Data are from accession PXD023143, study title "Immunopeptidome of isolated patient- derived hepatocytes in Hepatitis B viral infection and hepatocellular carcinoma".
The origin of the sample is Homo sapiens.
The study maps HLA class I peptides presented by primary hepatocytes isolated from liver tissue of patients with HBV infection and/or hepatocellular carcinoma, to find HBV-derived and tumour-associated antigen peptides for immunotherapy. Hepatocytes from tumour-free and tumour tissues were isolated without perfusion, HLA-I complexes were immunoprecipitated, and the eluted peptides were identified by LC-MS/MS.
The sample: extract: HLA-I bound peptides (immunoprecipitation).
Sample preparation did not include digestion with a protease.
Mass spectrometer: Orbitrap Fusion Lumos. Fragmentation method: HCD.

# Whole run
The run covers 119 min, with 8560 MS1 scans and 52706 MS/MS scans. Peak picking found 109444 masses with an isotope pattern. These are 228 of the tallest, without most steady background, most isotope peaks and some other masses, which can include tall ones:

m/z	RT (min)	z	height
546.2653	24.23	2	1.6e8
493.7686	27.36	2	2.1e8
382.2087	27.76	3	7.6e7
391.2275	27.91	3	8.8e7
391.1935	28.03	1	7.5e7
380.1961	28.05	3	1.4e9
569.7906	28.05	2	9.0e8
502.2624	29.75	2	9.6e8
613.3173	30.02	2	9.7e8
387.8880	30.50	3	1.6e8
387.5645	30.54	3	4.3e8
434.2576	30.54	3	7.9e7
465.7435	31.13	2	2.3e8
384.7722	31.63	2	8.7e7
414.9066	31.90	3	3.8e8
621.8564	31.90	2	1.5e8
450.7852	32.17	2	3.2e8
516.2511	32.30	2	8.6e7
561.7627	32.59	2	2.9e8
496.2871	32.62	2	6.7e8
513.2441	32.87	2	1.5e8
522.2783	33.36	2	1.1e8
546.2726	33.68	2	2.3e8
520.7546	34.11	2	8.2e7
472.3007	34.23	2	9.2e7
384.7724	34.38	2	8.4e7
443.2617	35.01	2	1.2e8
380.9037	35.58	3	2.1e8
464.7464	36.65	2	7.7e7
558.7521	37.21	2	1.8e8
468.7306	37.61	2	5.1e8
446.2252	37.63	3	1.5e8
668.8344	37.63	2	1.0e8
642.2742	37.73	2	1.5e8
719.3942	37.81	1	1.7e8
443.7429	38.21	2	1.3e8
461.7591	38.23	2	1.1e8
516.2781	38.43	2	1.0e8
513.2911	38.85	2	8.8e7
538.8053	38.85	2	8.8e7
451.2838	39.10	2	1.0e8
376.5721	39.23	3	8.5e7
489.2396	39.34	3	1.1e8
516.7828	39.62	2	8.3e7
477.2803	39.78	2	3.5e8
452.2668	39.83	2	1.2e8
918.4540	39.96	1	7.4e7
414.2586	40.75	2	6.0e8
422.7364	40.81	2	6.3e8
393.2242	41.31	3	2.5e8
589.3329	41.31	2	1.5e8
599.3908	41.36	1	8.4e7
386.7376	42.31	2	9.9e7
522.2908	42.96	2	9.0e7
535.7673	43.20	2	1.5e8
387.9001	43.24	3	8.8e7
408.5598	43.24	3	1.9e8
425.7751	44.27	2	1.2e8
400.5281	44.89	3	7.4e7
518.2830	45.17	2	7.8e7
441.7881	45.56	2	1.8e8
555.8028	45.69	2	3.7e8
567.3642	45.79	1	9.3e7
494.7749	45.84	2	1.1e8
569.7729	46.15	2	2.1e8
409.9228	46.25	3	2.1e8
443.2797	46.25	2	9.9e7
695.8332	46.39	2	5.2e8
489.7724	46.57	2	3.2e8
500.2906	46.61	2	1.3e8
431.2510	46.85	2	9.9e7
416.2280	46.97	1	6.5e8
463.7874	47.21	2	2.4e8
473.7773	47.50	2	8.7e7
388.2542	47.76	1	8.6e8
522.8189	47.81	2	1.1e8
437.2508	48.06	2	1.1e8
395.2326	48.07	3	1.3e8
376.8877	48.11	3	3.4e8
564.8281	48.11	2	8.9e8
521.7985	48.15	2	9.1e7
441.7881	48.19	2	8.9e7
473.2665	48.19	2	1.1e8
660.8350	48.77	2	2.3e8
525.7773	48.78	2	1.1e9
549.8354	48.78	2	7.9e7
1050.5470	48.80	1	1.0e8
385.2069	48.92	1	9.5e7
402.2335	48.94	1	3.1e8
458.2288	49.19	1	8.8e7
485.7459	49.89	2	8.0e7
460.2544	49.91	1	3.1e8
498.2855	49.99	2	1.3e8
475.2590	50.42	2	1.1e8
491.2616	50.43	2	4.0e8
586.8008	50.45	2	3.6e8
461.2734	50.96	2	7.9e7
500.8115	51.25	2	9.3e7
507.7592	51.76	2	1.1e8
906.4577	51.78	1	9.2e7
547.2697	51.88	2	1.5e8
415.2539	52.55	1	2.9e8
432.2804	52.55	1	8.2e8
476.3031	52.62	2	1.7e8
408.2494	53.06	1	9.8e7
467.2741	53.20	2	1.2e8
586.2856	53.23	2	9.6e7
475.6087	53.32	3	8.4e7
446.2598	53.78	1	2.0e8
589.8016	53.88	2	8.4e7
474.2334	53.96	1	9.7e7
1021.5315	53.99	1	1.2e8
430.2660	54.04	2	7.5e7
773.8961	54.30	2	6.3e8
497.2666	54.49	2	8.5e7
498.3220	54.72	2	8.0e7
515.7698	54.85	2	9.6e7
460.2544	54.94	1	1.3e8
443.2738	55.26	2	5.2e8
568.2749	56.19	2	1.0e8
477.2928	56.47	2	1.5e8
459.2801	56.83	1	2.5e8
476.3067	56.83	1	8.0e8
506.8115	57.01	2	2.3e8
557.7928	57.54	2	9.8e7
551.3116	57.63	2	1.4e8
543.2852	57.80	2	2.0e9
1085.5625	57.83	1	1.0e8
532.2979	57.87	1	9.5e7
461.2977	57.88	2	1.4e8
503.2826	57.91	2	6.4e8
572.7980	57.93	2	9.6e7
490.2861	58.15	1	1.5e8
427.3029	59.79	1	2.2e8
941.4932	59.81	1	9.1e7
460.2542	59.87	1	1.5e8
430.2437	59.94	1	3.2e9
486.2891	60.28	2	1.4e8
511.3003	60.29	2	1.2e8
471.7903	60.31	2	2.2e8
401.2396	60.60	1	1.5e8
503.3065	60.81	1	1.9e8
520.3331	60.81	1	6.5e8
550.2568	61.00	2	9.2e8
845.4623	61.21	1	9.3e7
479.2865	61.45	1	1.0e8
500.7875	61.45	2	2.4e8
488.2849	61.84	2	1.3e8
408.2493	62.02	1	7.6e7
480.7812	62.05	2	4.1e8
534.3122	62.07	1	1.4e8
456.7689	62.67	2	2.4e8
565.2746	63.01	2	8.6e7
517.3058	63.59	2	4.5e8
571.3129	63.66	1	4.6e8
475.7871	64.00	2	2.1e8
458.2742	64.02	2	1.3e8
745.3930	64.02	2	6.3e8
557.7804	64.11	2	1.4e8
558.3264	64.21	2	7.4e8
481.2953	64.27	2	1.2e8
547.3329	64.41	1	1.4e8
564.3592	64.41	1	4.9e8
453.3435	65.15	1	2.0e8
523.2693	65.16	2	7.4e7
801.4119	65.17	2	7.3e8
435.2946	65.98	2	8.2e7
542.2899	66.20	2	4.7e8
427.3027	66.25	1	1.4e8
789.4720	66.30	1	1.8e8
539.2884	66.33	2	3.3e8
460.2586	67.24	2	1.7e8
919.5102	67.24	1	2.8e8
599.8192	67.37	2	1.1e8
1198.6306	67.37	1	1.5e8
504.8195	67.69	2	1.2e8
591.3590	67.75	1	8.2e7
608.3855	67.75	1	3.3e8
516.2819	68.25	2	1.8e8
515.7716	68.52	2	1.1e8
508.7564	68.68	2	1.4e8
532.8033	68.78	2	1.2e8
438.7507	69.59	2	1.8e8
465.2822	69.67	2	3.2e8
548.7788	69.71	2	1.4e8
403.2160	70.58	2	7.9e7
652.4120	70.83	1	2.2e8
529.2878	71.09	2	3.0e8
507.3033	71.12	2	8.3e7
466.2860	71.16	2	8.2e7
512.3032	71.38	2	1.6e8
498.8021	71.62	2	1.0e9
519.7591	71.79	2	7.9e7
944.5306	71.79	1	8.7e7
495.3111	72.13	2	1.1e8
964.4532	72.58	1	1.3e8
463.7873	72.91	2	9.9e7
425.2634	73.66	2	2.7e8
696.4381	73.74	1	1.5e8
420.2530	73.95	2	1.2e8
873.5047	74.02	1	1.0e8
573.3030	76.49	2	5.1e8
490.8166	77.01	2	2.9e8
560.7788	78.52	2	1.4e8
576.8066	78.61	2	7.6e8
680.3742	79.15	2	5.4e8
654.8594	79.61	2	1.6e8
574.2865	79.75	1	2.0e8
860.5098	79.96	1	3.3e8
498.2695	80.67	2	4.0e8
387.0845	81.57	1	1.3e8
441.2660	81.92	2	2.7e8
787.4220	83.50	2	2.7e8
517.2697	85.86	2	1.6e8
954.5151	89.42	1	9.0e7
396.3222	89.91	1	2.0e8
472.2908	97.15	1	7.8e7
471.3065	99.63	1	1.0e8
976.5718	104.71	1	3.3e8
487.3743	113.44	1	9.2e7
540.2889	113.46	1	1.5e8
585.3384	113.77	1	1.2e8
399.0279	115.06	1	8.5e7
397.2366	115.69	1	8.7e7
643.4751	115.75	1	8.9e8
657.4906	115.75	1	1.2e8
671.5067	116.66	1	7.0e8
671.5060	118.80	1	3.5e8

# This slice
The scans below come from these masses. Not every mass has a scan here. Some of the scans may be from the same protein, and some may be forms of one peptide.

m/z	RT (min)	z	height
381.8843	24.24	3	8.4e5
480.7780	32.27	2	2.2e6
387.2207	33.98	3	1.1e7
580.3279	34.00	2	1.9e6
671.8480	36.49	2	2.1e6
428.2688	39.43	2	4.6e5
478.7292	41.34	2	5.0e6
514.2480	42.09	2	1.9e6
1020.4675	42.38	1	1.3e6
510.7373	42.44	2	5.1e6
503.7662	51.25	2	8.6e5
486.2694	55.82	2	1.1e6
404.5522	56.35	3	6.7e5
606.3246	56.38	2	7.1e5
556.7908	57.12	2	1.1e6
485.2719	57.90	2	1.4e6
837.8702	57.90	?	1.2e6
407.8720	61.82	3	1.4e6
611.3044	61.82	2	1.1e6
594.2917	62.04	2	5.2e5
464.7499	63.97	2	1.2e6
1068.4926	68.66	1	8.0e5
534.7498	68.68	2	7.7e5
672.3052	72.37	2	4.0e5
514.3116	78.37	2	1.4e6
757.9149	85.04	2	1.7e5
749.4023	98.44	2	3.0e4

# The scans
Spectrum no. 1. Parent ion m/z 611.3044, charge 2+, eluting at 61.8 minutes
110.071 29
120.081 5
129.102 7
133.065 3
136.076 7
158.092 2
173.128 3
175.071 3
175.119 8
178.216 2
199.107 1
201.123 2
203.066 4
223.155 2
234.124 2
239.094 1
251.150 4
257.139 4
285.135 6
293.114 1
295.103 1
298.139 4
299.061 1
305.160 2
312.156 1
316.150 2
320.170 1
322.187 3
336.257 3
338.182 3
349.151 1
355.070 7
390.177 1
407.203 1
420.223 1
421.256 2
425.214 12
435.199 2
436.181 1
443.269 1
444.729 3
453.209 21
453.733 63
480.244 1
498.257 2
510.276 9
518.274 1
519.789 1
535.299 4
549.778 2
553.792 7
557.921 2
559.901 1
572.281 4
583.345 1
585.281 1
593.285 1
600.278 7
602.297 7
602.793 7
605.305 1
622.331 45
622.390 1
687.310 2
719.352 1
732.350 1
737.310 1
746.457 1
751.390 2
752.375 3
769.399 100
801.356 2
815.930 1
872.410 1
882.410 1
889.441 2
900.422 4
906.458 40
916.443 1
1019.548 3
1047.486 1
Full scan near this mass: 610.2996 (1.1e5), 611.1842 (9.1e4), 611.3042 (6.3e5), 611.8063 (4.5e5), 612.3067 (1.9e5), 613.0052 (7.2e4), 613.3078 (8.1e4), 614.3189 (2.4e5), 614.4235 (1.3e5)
Peak assignments: y1 +R (175.119) | y2 +F (322.187) | y3 +V (421.256) | y4 +N (535.299) | y5 +S (622.331) | y6 +F (769.399) | y7 +H (906.458) | y7^2+ (453.733) | y8 +L (1019.548) | y8^2+ (510.276) | y9^2+ +S (553.792) | b2 +DS (203.066) | b3 +L (316.150) | b4 +H (453.209) | b5 +F (600.278) | b6 +S (687.310) | b7 +N (801.356) | b8 +V (900.422) | b9 +F (1047.486) | y1-17 (158.092) | y2-17 (305.160) | y4-17 (518.274) | y5-17 (605.305) | y6-18 (751.390) | y6-17 (752.375) | y7-18^2+ (444.729) | b3-18 (298.139) | b4-18 (435.199) | b8-18 (882.410) | a2 (175.071) | a4 (425.214) | a5 (572.281) | prec-18^2+ (602.297) | prec-17^2+ (602.793) | internal SL-28 (173.128) | internal SL (201.123) | internal LH-28 (223.155) | internal LH (251.150) | internal HF-28 (257.139) | internal HF (285.135) | internal SLH-18 (320.170) | internal SLH (338.182) | internal FSN (349.151) | imm. H (110.071) | imm. F (120.081)
Peptide call: DSLHFSNVFR
Match confidence: 0.99
From: Apolipoprotein B-100 (APOB, P04114)

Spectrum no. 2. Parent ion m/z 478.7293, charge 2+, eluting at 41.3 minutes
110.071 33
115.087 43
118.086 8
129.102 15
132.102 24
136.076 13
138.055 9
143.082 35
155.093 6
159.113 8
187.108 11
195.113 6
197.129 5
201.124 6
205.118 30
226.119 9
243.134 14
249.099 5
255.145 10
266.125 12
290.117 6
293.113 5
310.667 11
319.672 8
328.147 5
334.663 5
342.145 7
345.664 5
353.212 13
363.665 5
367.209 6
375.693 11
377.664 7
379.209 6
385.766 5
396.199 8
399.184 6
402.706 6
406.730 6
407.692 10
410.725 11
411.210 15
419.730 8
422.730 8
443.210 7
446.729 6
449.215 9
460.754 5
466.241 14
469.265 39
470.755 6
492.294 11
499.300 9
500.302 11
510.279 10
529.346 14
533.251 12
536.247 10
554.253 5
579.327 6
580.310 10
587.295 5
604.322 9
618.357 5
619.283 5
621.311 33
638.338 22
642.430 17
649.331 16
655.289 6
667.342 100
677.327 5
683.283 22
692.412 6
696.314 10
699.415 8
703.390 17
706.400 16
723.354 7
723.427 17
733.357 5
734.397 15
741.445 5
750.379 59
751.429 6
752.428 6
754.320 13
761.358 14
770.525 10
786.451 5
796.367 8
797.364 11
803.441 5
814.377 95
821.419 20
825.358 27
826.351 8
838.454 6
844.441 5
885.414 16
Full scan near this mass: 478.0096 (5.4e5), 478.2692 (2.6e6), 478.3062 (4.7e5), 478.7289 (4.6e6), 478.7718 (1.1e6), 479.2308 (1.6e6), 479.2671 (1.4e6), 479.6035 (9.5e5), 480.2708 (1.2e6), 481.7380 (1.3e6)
Peak assignments: y1 +L (132.102) | y4 +RYE (580.310) | y5 +S (667.342) | y6 +M(+15.99) (814.377) | y6^2+ (407.692) | y7 +A (885.414) | y7^2+ (443.210) | b2 +AA (143.082) | b3 +M(+15.99) (290.117) | b5 +SR (533.251) | b6 +Y (696.314) | b7 +E (825.358) | y2-18 (243.134) | y5-18 (649.331) | y6-64 (750.379) | y6-18 (796.367) | y6-64^2+ (375.693) | y7-64 (821.419) | y7-64^2+ (411.210) | b3-64 (226.119) | b7-64 (761.358) | a2 (115.087) | a7 (797.364) | prec-64^2+ (446.729) | internal RYE (449.215) | internal SRYE (536.247) | imm. Y (136.076)
Peptide call: AAM(+15.99)SRYEL
Match confidence: 0.99
From: Apolipoprotein B-100 (APOB, P04114)

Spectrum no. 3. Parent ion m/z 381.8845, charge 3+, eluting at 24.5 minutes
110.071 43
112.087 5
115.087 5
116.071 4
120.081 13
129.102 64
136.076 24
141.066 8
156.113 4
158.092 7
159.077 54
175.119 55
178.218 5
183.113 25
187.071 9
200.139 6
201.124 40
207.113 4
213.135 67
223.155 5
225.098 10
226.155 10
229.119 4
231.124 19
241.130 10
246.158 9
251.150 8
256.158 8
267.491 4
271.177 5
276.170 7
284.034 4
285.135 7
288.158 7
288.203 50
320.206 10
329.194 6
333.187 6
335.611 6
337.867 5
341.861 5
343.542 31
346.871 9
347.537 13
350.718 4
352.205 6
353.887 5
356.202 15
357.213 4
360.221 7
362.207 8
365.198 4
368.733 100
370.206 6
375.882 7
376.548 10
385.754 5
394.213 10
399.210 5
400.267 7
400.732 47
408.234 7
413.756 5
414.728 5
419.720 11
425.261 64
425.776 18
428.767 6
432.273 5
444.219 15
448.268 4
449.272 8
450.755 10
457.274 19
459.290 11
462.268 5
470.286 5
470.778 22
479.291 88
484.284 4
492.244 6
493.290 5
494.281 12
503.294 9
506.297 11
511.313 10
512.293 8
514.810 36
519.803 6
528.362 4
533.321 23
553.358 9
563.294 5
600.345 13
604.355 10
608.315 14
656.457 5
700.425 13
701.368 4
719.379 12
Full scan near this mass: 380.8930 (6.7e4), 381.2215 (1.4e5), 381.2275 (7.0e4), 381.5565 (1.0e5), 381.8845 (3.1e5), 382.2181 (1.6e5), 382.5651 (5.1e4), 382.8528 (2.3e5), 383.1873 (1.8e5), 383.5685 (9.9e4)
Peak assignments: y1 +R (175.119) | y2 +L (288.203) | y3 +H (425.261) | y3^2+ (213.135) | y4 +K (553.358) | y5 +F (700.425) | y5^2+ (350.718) | y6^2+ +R (428.767) | y7^2+ +T (479.291) | y8^2+ +A (514.810) | y8^3+ (343.542) | b2 +DA (187.071) | b4 +TR (444.219) | b6 +FK (719.379) | y1-17 (158.092) | y2-17 (271.177) | y3-17 (408.234) | y7-18^2+ (470.286) | y7-17^2+ (470.778) | y8-17^2+ (506.297) | b6-18 (701.368) | b7-18^2+ (419.720) | a2 (159.077) | prec-18^3+ (375.882) | internal HL-28 (223.155) | internal HL (251.150) | internal FK (276.170) | internal ATR (329.194) | internal RFK (432.273) | internal TRFK (533.321) | imm. H (110.071) | imm. R-17 (112.087) | imm. F (120.081)
Peptide call: DATRFKHLR
Match confidence: 0.99
From: Apolipoprotein B-100 (APOB, P04114)

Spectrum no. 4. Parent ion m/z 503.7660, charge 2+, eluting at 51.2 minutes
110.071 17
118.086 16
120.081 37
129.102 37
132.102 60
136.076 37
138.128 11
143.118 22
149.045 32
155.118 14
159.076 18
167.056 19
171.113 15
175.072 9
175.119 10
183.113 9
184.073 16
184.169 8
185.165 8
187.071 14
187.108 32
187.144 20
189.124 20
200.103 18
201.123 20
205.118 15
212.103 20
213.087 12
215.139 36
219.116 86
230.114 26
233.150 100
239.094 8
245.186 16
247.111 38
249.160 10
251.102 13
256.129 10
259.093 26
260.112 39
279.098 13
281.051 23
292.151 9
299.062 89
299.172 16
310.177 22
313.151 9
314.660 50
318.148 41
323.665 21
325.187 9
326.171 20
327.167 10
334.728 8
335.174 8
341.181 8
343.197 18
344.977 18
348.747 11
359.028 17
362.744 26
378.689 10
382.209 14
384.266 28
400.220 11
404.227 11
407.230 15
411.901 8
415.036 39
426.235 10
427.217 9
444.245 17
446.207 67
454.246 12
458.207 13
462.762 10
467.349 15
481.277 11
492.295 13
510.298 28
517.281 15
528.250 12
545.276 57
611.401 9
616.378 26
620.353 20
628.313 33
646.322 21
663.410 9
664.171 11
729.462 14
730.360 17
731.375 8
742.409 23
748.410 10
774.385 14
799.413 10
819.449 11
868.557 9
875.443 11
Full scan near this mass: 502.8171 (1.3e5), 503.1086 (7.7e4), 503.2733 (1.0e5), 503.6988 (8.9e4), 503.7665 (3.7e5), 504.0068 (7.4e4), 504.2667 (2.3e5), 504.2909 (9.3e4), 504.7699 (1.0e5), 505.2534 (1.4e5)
Peak assignments: y1 +L (132.102) | y2 +T (233.150) | b2 +M(+15.99)V (247.111) | b3 +A (318.148) | b4 +Q (446.207) | b5 +V (545.276) | b6 +T (646.322) | b7 +Q (774.385) | y2-18 (215.139) | y3-18 (343.197) | y4-18 (444.245) | y7-18 (742.409) | b2-64 (183.113) | b4-64 (382.209) | b5-64 (481.277) | b5-17 (528.250) | b6-18 (628.313) | a2 (219.116) | a5 (517.281) | internal VAQ (299.172) | internal AQVT (400.220)
Peptide call: M(+15.99)VAQVTQTL
Match confidence: 0.99
From: Apolipoprotein B-100 (APOB, P04114)
Another precursor seems to contribute: DAAQQFLGR/2 at m/z 503.26, with y1 (175.119) | b2 (187.071) | y4 (492.295) | y5 (620.353) | y6 (748.410) | y7 (819.449)

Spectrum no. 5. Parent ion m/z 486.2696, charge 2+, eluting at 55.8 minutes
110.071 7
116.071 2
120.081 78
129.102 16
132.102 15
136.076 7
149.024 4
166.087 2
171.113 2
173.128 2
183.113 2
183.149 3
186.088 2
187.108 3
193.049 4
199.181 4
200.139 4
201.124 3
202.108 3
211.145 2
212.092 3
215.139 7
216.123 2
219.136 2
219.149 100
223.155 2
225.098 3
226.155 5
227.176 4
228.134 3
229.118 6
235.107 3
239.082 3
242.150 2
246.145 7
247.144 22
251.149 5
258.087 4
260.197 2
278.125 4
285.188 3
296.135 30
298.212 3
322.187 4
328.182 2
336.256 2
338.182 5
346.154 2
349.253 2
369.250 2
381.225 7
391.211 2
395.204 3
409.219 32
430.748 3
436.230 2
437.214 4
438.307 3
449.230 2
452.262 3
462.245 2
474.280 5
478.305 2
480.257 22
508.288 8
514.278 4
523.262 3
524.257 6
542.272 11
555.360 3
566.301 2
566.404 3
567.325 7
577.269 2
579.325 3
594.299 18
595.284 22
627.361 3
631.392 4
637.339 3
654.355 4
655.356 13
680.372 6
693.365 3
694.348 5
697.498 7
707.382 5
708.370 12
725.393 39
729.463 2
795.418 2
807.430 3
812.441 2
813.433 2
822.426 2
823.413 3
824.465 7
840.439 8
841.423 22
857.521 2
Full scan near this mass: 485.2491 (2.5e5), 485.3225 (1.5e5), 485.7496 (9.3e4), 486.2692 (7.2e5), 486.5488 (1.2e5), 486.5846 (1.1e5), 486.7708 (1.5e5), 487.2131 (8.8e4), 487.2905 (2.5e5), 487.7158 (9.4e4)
Peak assignments: y1 +I (132.102) | y2 +N (246.145) | y5 +HIA (567.325) | y6 +S (654.355) | y7 +A (725.393) | y8 +V (824.465) | b2 +FV (247.144) | b5 +ASH (542.272) | b6 +I (655.356) | b6^2+ (328.182) | b8 +AN (840.439) | y2-18 (228.134) | y2-17 (229.118) | y7-18 (707.382) | y8-17 (807.430) | b5-18 (524.257) | b6-18 (637.339) | b8-18 (822.426) | b8-17 (823.413) | a2 (219.149) | a5 (514.278) | a6 (627.361) | a8 (812.441) | internal VA (171.113) | internal AN (186.088) | internal HI-28 (223.155) | internal SH (225.098) | internal HI (251.149) | internal ASH-18 (278.125) | internal ASH (296.135) | internal HIA (322.187) | internal SHI (338.182) | internal VASH (395.204) | internal ASHI (409.219) | internal HIAN (436.230) | imm. H (110.071) | imm. F (120.081)
Peptide call: FVASHIANI
Match confidence: 0.99
From: Apolipoprotein B-100 (APOB, P04114)

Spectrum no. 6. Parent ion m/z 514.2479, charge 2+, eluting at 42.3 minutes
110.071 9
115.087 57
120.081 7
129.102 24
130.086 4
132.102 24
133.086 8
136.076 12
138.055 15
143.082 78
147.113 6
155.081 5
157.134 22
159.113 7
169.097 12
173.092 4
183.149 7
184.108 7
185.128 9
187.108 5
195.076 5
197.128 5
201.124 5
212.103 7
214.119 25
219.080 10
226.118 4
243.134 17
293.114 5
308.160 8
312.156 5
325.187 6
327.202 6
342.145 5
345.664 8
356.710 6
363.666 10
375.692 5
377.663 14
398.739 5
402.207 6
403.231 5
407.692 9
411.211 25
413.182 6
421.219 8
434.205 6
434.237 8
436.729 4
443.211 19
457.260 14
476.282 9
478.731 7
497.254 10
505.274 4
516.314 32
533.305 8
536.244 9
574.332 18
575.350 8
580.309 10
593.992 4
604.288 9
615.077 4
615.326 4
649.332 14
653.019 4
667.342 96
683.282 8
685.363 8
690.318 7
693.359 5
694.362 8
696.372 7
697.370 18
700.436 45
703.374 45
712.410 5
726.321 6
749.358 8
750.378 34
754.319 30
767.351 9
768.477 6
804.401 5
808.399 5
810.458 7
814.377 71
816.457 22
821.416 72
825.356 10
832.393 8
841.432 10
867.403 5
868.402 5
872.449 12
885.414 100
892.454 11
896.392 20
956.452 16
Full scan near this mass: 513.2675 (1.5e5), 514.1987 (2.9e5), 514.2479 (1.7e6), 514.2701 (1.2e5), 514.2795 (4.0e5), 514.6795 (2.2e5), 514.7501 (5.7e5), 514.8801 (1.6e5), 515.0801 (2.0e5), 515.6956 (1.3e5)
Relative to scan 2, this peptide measures about 71.04 Da heavier. Recurring here: that scan's b2, y1, y4, y5, y6, y6^2+, y7 and y7^2+. Moved by the same mass: that scan's b5 to 604.288 (b6 here), b6 to 767.351 (b7 here), b7 to 896.392 (b8 here).
Peak assignments: y1 +L (132.102) | y4 +RYE (580.309) | y5 +S (667.342) | y6 +M(+15.99) (814.377) | y6^2+ (407.692) | y7 +A (885.414) | y7^2+ (443.211) | y8 +A (956.452) | y8^2+ (478.731) | b2 +AA (143.082) | b3 +A (214.119) | b6 +M(+15.99)SR (604.288) | b7 +Y (767.351) | b8 +E (896.392) | y2-18 (243.134) | y5-18 (649.332) | y6-64 (750.378) | y6-64^2+ (375.692) | y7-64 (821.416) | y7-18 (867.403) | y7-64^2+ (411.211) | y7-18^2+ (434.205) | y8-64 (892.454) | b8-64 (832.393) | a2 (115.087) | a8 (868.402) | internal AM(+15.99) (219.080) | internal YE (293.114) | internal SRYE (536.244) | imm. Y (136.076)
Peptide call: AAAM(+15.99)SRYEL
Match confidence: 0.99
From: Apolipoprotein B-100 (APOB, P04114)

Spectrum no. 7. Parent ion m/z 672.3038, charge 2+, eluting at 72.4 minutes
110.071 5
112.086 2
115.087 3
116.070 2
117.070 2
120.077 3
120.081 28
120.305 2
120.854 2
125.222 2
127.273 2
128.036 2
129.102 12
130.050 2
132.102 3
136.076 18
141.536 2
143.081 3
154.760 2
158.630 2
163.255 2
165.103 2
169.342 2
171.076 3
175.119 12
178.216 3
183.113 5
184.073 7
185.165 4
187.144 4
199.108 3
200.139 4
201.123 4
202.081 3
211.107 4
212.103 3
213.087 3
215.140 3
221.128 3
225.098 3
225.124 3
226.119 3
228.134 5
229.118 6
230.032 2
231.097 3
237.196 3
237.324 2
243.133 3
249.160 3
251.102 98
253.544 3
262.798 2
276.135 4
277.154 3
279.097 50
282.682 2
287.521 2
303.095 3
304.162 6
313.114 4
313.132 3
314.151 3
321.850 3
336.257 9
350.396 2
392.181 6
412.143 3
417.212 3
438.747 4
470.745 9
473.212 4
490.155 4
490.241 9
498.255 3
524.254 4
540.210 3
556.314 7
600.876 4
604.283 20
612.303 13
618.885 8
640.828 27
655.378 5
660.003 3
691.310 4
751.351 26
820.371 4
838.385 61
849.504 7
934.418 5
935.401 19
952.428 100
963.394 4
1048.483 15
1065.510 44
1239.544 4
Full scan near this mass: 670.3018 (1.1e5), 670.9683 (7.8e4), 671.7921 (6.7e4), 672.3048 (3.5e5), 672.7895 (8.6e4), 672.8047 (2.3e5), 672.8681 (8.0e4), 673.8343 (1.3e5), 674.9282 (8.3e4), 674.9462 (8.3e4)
Peak assignments: y1 +R (175.119) | y2 +E (304.162) | y3 +W (490.241) | y4 +N (604.283) | y5 +F (751.351) | y6 +S (838.385) | y7 +N (952.428) | y8 +L (1065.510) | b2 +DY (279.097) | b3 +L (392.181) | y3-17 (473.212) | y6-18 (820.371) | y7-18 (934.418) | y7-17 (935.401) | y8-17 (1048.483) | y8-18^2+ (524.254) | a2 (251.102) | internal NS-18 (184.073) | internal LN-28 (200.139) | internal NS (202.081) | internal LN (228.134) | internal YL-28 (249.160) | internal YL (277.154) | imm. R-17 (112.086) | imm. F (120.081) | imm. Y (136.076)
Peptide call: DYLNSFNWER
Match confidence: 0.99
From: Apolipoprotein B-100 (APOB, P04114)

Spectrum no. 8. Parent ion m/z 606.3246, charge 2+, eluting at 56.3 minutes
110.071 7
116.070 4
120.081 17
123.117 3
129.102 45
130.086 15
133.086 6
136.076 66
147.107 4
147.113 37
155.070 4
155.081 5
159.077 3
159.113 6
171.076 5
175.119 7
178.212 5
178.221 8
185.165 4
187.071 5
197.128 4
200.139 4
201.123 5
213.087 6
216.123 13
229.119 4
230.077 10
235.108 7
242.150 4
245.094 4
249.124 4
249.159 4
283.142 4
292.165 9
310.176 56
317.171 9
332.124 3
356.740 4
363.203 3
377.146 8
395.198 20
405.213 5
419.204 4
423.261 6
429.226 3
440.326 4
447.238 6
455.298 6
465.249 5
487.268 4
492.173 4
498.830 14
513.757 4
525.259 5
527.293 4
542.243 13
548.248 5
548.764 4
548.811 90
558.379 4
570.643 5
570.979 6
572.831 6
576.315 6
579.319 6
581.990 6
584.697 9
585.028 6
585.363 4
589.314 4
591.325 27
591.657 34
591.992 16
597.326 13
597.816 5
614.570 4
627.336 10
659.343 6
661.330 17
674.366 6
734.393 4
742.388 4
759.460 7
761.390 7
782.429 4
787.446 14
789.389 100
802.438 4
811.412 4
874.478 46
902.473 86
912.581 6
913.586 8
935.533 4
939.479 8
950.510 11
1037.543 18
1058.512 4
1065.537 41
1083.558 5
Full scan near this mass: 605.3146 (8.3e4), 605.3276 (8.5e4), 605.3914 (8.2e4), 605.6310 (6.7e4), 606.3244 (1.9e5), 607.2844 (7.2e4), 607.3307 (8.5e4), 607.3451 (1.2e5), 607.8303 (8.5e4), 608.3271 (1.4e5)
Peak assignments: y1 +K (147.113) | y2 +Y (310.176) | y3 +I (423.261) | y8^2+ (548.811) | b3 +DFR (419.204) | b4 +E (548.248) | b5 +I (661.330) | b6 +Q (789.389) | b6^2+ (395.198) | b7 +I (902.473) | b8 +Y (1065.537) | y1-18 (129.102) | y1-17 (130.086) | y2-18 (292.165) | b2-18 (245.094) | a2 (235.108) | a6 (761.390) | a7 (874.478) | a8 (1037.543) | prec-17^2+ (597.816) | internal IQ (242.150) | internal QIY (405.213) | internal REIQ (527.293) | imm. F (120.081) | imm. Y (136.076)
Peptide call: DFREIQIYK
Match confidence: 0.98
From: Apolipoprotein B-100 (APOB, P04114)

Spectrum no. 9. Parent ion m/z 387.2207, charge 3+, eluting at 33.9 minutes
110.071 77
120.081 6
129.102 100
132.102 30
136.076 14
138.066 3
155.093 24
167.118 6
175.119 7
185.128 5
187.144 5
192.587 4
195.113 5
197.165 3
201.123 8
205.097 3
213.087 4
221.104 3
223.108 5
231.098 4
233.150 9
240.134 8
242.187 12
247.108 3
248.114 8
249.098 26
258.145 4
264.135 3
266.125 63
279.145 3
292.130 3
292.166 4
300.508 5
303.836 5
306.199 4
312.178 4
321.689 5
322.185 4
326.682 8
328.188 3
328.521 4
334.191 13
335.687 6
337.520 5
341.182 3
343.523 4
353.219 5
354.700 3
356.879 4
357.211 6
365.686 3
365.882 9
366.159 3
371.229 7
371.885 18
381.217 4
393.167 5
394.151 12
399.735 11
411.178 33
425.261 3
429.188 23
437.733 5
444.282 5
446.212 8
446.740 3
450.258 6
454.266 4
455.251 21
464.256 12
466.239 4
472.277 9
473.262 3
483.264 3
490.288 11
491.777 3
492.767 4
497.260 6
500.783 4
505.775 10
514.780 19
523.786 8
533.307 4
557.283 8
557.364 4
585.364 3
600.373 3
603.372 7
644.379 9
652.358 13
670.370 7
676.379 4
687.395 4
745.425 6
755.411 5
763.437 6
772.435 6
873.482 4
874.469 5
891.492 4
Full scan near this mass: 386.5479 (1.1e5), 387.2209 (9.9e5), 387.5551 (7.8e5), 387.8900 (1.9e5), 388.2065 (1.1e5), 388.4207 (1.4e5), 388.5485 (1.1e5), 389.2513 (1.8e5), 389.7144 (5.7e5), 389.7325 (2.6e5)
Peak assignments: y1 +I (132.102) | y2 +T (233.150) | y4 +KE (490.288) | y5 +L (603.372) | b2 +HQ (266.125) | b3 +Y (429.188) | b4 +K (557.283) | b4^2+ (279.145) | b5 +L (670.370) | b5^2+ (335.687) | b6^2+ +K (399.735) | b7^2+ +E (464.256) | b8^2+ +T (514.780) | y4-18 (472.277) | y4-17 (473.262) | y5-18 (585.364) | b2-18 (248.114) | b2-17 (249.098) | b3-18 (411.178) | b5-18 (652.358) | b5-18^2+ (326.682) | b7-18^2+ (455.251) | b8-18^2+ (505.775) | prec-18^3+ (381.217) | internal ET-18 (213.087) | internal ET (231.098) | internal KE-18 (240.134) | internal KL (242.187) | internal KE (258.145) | internal QY-28 (264.135) | internal QY (292.130) | internal YK (292.166) | internal LKE-18 (353.219) | internal LKE (371.229) | internal QYKL (533.307) | imm. H (110.071) | imm. Y (136.076)
Peptide call: HQYKLKETI
Match confidence: 0.99
From: Apolipoprotein B-100 (APOB, P04114)

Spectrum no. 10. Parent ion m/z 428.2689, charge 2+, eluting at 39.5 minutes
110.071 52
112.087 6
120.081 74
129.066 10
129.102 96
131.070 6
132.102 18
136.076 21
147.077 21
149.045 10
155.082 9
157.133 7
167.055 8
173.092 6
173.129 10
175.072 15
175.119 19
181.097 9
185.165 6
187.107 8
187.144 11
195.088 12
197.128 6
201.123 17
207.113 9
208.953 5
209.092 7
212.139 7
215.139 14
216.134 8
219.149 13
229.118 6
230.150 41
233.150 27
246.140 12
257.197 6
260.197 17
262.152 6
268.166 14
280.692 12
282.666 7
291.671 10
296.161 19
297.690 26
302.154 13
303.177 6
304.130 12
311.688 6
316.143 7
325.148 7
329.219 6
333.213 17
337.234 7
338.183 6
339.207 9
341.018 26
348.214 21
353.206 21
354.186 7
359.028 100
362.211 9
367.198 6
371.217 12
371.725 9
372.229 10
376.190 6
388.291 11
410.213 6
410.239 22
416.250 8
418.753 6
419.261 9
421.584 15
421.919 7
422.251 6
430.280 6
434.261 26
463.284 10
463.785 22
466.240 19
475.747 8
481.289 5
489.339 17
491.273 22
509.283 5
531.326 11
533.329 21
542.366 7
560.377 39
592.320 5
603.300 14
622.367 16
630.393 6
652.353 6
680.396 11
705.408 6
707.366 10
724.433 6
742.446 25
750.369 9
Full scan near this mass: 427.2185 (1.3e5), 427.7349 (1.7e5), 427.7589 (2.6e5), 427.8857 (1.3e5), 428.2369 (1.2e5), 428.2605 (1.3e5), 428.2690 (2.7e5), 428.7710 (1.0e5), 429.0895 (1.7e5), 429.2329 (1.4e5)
Peak assignments: y1 +I (132.102) | y2 +K (260.197) | y3 +K (388.291) | y4 +T (489.339) | y5 +A (560.377) | y5^2+ (280.692) | y6^2+ +I (337.234) | b3 +(-17.03)-QAI (296.161) | b4 +A (367.198) | b7 +TKK (724.433) | y5-18 (542.366) | a2 (155.082) | a3 (268.166) | prec-18^2+ (419.261)
Peptide call: (-17.03)-QAIATKKI
Match confidence: 0.90
From: Apolipoprotein B-100 (APOB, P04114)

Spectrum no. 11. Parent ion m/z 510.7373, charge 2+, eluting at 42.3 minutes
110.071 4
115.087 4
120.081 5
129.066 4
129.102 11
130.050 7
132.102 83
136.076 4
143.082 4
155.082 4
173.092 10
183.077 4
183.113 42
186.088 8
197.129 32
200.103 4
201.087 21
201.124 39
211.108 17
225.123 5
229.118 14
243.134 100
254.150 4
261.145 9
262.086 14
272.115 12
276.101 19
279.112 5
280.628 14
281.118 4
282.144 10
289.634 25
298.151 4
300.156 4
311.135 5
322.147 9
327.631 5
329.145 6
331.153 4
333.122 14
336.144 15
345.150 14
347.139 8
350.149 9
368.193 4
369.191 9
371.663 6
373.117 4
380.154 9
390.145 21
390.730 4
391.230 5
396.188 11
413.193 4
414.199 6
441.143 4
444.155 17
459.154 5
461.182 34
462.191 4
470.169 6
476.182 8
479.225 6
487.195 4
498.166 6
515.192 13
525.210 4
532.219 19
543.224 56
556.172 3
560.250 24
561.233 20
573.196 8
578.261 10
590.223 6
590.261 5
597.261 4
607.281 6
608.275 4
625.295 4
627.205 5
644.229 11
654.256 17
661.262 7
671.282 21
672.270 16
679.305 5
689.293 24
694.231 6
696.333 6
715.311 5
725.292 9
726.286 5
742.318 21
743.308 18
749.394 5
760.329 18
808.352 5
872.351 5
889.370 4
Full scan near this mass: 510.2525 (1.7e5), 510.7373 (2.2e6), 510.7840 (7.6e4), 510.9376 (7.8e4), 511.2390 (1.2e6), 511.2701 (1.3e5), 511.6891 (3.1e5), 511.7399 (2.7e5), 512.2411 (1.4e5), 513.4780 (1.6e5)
Peak assignments: y1 +L (132.102) | y2 +E (261.145) | y5 +M(+15.99)QA (607.281) | b2 +EV (229.118) | b3 +A (300.156) | b4 +N (414.199) | b5 +M(+15.99) (561.233) | b6 +Q (689.293) | b7 +A (760.329) | b8 +E (889.370) | y2-18 (243.134) | b2-18 (211.108) | b3-18 (282.144) | b4-18 (396.188) | b5-18 (543.224) | b6-64 (625.295) | b6-18 (671.282) | b6-17 (672.270) | b7-64 (696.333) | b7-18 (742.318) | b7-17 (743.308) | b8-17 (872.351) | a2 (201.124) | internal AE-28 (173.092) | internal AE-18 (183.077) | internal AN (186.088) | internal QA (200.103) | internal AE (201.087) | internal NM(+15.99) (262.086) | internal M(+15.99)Q (276.101) | internal QAE-18 (311.135) | internal QAE (329.145) | internal ANM(+15.99) (333.122) | internal M(+15.99)QA (347.139) | internal NM(+15.99)Q (390.145) | internal ANM(+15.99)Q (461.182) | internal M(+15.99)QAE (476.182)
Peptide call: EVANM(+15.99)QAEL
Match confidence: 0.98
From: Apolipoprotein B-100 (APOB, P04114)

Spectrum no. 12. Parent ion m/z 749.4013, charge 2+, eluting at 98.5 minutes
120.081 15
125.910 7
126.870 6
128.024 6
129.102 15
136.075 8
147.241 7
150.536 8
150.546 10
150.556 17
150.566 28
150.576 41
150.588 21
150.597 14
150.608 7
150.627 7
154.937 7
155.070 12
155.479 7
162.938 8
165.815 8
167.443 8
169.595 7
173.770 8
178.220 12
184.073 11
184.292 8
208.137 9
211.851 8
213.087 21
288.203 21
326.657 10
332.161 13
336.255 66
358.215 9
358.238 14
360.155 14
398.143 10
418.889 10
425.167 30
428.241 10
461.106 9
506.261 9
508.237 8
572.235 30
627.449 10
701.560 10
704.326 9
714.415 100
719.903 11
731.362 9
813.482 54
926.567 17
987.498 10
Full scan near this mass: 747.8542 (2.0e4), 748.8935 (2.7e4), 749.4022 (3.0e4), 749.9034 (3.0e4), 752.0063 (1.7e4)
Peak assignments: y2 +LR (288.203) | y6 (714.415) | y7 +V (813.482) | y8 +I (926.567) | b2 +(-17.03)-QT (213.087) | b4 +PD (425.167) | b5 +F (572.235) | internal PDF (360.155) | imm. F (120.081)
Peptide call: (-17.03)-QTPDFIVPLTDLR
Match confidence: 0.98
From: Apolipoprotein B-100 (APOB, P04114)

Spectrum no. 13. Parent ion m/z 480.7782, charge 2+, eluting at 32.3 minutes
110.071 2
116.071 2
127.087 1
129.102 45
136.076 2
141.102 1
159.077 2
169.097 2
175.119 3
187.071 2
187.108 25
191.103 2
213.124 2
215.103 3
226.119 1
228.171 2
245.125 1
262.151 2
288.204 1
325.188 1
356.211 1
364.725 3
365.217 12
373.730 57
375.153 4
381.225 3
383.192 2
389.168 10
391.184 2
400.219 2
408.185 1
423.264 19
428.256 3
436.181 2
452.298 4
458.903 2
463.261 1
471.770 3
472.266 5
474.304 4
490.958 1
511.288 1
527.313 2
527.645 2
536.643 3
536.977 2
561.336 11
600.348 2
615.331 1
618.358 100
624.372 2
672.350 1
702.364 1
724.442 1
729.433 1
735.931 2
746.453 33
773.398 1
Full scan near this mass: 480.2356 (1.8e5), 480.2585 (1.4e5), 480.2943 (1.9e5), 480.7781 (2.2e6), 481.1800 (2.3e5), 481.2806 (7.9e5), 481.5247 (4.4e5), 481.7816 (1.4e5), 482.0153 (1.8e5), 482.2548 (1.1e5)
Peak assignments: y1 +R (175.119) | y2 +S (262.151) | y4 +VL (474.304) | y5 +S (561.336) | y6 +G (618.358) | y7 +K (746.453) | y7^2+ (373.730) | y8^2+ +V (423.264) | b2 +DV (215.103) | b4 +KG (400.219) | y2-17 (245.125) | y6-18 (600.348) | y7-17 (729.433) | y7-18^2+ (364.725) | y7-17^2+ (365.217) | b3-18 (325.188) | b4-17 (383.192) | a2 (187.108) | prec-18^2+ (471.770) | prec-17^2+ (472.266) | internal VK (228.171)
Peptide call: DVKGSVLSR
Match confidence: 0.99
From: Apolipoprotein B-100 (APOB, P04114)

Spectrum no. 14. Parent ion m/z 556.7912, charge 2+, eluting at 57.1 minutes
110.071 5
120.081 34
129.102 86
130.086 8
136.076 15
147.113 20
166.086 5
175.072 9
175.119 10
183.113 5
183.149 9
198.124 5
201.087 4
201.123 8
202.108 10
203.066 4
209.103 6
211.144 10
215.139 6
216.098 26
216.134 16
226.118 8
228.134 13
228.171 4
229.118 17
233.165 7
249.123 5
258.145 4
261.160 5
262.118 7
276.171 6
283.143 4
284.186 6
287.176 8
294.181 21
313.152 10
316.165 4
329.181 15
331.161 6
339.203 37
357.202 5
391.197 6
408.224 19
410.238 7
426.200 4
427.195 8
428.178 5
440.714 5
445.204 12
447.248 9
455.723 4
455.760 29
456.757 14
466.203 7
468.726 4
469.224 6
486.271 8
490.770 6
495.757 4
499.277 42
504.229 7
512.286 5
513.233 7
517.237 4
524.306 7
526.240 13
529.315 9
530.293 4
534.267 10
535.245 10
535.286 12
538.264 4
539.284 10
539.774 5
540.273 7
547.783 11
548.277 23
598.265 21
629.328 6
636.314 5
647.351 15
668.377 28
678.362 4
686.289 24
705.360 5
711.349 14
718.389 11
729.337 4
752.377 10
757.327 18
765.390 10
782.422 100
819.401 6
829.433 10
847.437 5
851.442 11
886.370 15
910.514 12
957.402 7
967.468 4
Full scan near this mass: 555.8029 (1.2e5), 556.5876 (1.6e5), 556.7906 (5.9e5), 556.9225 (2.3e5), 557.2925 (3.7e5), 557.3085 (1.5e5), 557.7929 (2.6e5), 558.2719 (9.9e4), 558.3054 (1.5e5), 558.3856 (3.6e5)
Peak assignments: y1 +K (147.113) | y2 +F (294.181) | y3 +N (408.224) | y5 +IF (668.377) | y6 +N (782.422) | y7 +K (910.514) | y7^2+ (455.760) | y8^2+ +S (499.277) | b2 +DS (203.066) | b3 +K (331.161) | b4 +N (445.204) | b6 +IF (705.360) | b7 +N (819.401) | y1-18 (129.102) | y1-17 (130.086) | y2-18 (276.171) | y3-17 (391.197) | y4-17 (538.264) | y6-17 (765.390) | y7-17^2+ (447.248) | b3-18 (313.152) | b4-18 (427.195) | b4-17 (428.178) | b5-18 (540.273) | a2 (175.072) | prec-18^2+ (547.783) | prec-17^2+ (548.277) | imm. F (120.081)
Peptide call: DSKNIFNFK
Match confidence: 0.99
From: Apolipoprotein B-100 (APOB, P04114)

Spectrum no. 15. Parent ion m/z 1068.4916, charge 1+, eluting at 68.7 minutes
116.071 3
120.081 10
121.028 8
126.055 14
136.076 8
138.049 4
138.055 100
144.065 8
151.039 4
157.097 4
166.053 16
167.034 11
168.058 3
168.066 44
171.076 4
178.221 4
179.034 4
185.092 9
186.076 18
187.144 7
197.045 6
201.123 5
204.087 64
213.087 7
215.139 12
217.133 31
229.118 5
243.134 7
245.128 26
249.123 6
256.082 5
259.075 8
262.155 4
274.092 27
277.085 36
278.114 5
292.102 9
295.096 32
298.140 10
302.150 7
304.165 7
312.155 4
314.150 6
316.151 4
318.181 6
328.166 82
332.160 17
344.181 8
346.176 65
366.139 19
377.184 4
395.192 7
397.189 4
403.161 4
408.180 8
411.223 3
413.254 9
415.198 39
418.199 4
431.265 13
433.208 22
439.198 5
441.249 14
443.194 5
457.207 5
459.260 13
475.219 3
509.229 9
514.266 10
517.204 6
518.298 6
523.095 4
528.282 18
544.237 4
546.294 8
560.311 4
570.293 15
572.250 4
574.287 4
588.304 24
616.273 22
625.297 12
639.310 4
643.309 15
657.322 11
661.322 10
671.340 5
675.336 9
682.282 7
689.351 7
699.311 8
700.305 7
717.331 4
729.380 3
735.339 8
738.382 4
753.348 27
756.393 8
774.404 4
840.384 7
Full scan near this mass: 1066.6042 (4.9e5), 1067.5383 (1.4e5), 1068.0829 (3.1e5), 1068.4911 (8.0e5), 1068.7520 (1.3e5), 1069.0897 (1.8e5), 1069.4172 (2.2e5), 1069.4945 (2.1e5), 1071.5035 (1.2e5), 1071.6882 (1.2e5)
Peak assignments: y1 +M(+15.99) (166.053) | y2 +E (295.096) | y3 +I (408.180) | y4 +T (509.229) | y6 +PF (753.348) | y7 +S (840.384) | b2 +EV (229.118) | b3 +S (316.151) | b6 +PFT (661.322) | b7 +I (774.404) | y2-18 (277.085) | y3-64 (344.181) | y6-64 (689.351) | y6-18 (735.339) | b4-18 (395.192) | b6-18 (643.309) | b7-18 (756.393) | a2 (201.123) | imm. F (120.081)
Peptide call: EVSPFTIEM(+15.99)
Match confidence: 0.90
From: Apolipoprotein B-100 (APOB, P04114)

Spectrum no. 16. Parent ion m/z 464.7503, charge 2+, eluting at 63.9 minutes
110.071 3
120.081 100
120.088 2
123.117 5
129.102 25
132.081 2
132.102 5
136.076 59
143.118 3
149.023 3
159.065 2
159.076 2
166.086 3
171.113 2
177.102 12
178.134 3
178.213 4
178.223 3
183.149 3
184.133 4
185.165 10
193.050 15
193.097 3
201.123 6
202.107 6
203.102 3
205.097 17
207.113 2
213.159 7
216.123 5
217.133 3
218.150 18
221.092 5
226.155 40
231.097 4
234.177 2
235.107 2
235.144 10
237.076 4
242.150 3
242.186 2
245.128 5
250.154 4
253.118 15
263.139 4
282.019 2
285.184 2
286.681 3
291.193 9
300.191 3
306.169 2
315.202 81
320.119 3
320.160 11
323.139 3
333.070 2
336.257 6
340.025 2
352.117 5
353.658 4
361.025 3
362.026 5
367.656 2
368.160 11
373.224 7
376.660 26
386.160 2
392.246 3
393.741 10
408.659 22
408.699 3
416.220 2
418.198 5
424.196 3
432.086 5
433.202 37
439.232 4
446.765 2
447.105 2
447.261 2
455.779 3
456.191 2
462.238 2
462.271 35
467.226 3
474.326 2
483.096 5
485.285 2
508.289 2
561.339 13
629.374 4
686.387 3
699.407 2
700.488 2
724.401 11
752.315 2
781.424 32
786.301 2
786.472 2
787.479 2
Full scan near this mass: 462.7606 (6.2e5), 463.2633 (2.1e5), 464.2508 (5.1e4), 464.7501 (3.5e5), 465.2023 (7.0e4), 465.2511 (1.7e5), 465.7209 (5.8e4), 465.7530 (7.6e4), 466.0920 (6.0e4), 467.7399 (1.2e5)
Peak assignments: y2 +KA (218.150) | y3 +P (315.202) | y4 +F (462.271) | y5 +V (561.339) | y6 +Y (724.401) | y7 +G (781.424) | b2 +FG (205.097) | b3 +Y (368.160) | b4 +V (467.226) | y2-17 (201.123) | a2 (177.102) | a4 (439.232) | internal GY-28 (193.097) | internal FP-28 (217.133) | internal GY (221.092) | internal PK (226.155) | internal YV-28 (235.144) | internal FP (245.128) | internal YV (263.139) | internal GYV (320.160) | internal FPK (373.224) | imm. F (120.081) | imm. Y (136.076)
Peptide call: FGYVFPKA
Match confidence: 0.99
From: Apolipoprotein B-100 (APOB, P04114)

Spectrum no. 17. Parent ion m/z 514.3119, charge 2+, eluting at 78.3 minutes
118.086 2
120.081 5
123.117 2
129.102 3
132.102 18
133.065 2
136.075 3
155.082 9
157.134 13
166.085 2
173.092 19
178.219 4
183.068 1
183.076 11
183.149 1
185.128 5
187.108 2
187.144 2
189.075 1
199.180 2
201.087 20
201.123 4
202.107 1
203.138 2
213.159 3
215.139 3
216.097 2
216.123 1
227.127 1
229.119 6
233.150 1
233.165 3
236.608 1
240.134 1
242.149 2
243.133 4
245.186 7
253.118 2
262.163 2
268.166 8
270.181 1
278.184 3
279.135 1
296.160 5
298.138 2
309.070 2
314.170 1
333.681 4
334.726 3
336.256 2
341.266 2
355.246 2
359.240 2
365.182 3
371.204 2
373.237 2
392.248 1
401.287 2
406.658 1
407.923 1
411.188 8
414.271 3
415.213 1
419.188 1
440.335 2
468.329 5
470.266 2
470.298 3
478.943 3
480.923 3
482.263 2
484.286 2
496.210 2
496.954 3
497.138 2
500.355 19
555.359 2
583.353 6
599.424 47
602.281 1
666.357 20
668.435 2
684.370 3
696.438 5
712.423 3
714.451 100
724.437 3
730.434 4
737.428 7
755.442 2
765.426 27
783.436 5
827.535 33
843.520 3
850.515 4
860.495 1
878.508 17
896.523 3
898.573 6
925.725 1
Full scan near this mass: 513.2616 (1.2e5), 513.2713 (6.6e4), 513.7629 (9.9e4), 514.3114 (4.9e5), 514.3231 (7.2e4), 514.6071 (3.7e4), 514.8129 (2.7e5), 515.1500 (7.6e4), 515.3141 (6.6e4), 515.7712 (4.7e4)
Peak assignments: y1 +L (132.102) | y2 +L (245.186) | y4 +RV (500.355) | y5 +V (599.424) | y6 +D (714.451) | y7 +I (827.535) | y7^2+ (414.271) | y8 +A (898.573) | b2 +EA (201.087) | b3 +I (314.170) | b6 +DVR (684.370) | b7 +V (783.436) | b8 +L (896.523) | y6-18 (696.438) | b2-18 (183.076) | b3-18 (296.160) | b4-18 (411.188) | b6-18 (666.357) | b6-18^2+ (333.681) | b7-18 (765.426) | b8-18 (878.508) | a2 (173.092) | a7 (755.442) | internal AI-28 (157.134) | internal AI (185.128) | internal ID-28 (201.123) | internal VL (213.159) | internal ID (229.119) | internal VRV (355.246) | internal DVR (371.204) | internal VRVL (468.329) | internal IDVR (484.286)
Peptide call: EAIDVRVLL
Match confidence: 0.99
From: Apolipoprotein B-100 (APOB, P04114)

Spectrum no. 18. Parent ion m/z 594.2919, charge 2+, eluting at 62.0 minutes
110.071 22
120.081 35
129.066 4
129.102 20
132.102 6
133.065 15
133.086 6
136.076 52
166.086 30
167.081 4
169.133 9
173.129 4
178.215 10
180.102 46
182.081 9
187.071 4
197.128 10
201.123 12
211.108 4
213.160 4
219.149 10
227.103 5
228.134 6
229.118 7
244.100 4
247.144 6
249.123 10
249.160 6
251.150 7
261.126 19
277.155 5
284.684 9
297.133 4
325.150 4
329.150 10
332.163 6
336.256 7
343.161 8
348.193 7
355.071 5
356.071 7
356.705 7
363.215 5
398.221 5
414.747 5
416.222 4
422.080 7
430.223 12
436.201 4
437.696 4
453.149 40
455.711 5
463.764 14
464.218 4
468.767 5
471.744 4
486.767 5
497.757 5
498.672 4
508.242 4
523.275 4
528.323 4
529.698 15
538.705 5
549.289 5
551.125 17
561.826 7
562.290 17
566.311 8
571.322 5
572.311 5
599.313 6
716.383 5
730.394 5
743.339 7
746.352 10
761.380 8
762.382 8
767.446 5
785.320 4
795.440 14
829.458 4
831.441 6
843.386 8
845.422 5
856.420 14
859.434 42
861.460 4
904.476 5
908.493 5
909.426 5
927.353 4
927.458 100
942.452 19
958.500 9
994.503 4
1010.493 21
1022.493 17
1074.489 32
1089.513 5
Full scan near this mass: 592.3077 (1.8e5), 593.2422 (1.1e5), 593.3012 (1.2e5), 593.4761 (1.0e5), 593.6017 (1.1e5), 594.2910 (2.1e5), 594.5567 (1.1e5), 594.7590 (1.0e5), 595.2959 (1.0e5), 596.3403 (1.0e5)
Peak assignments: y1 +F (166.086) | y2 +Y (329.150) | y5 +REE (743.339) | y6 +L (856.420) | y7 +A (927.458) | y8 +M(+15.99) (1074.489) | b2 +IM(+15.99) (261.126) | b3 +A (332.163) | b6 +LRE (730.394) | b7 +E (859.434) | b7^2+ (430.223) | b8 +Y (1022.493) | y8-64 (1010.493) | b2-64 (197.128) | b7-64 (795.440) | b8-64 (958.500) | a7 (831.441) | a8 (994.503) | prec-64^2+ (562.290) | imm. F (120.081) | imm. Y (136.076)
Peptide call: IM(+15.99)ALREEYF
Match confidence: 0.99
From: Apolipoprotein B-100 (APOB, P04114)

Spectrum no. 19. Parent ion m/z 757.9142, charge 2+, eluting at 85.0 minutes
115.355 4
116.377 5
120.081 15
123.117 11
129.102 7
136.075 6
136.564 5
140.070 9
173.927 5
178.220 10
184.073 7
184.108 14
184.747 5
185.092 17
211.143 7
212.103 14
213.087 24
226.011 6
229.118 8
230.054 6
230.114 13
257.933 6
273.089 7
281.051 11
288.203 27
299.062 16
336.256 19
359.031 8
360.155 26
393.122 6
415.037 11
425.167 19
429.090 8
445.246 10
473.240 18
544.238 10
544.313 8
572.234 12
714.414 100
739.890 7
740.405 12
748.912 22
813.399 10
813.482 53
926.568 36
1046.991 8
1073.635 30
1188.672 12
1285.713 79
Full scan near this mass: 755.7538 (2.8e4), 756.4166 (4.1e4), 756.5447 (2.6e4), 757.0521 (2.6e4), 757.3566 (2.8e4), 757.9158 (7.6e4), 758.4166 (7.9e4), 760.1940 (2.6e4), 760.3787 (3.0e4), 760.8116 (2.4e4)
Against scan 12, this peptide measures about 17.03 Da heavier. Shared peaks include scan 12's y2, y6, y7 and y8. Moved by the same mass: that scan's b2 to 230.114.
Peak assignments: y2 +LR (288.203) | y6 (714.414) | y7 +V (813.482) | y8 +I (926.568) | y9 +F (1073.635) | y10 +D (1188.672) | y11 +P (1285.713) | b2 +QT (230.114) | b2-18 (212.103) | b2-17 (213.087) | b4-17 (425.167) | b5-17 (572.234) | prec-18^2+ (748.912) | internal PL (211.143) | internal DL (229.118) | internal PDF (360.155) | internal PDFI (473.240) | imm. F (120.081)
Peptide call: QTPDFIVPLTDLR
Match confidence: 0.99
From: Apolipoprotein B-100 (APOB, P04114)

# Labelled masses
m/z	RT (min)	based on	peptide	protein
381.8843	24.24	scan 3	DATRFKHLR	APOB
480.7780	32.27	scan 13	DVKGSVLSR	APOB
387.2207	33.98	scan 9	HQYKLKETI	APOB
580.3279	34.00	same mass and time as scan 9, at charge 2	HQYKLKETI	APOB
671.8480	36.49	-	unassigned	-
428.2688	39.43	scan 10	(-17.03)-QAIATKKI	APOB
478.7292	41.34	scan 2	AAM(+15.99)SRYEL	APOB
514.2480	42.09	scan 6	AAAM(+15.99)SRYEL	APOB
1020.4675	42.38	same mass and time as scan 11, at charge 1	EVANM(+15.99)QAEL	APOB
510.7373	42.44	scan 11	EVANM(+15.99)QAEL	APOB
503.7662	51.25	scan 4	M(+15.99)VAQVTQTL	APOB
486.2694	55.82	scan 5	FVASHIANI	APOB
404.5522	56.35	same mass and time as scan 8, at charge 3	DFREIQIYK	APOB
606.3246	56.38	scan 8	DFREIQIYK	APOB
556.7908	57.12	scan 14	DSKNIFNFK	APOB
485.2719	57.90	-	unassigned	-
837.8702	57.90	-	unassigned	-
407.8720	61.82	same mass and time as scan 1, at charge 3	DSLHFSNVFR	APOB
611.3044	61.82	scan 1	DSLHFSNVFR	APOB
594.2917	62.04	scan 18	IM(+15.99)ALREEYF	APOB
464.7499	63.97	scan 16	FGYVFPKA	APOB
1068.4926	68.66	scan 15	EVSPFTIEM(+15.99)	APOB
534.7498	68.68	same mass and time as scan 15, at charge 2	EVSPFTIEM(+15.99)	APOB
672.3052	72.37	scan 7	DYLNSFNWER	APOB
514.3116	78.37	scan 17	EAIDVRVLL	APOB
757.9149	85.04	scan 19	QTPDFIVPLTDLR	APOB
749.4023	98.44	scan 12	(-17.03)-QTPDFIVPLTDLR	APOB

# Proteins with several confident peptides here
- Scans 1, 2, 3, 4, 5, 6, 7, 8, 9, 10, 11, 12, 13, 14, 15, 16, 17, 18 and 19: 18 peptides of Apolipoprotein B-100 (APOB, P04114). These scans cover residues 42-50, 123-131, 278-286, 592-600, 865-873, 1722-1730, 1888-1897, 2124-2133, 2290-2298, 2366-2374, 2613-2625, 3259-3267, 3270-3277, 3499-3507, 3764-3772, 4381-4389 and 4480-4487 of its 4563 residues.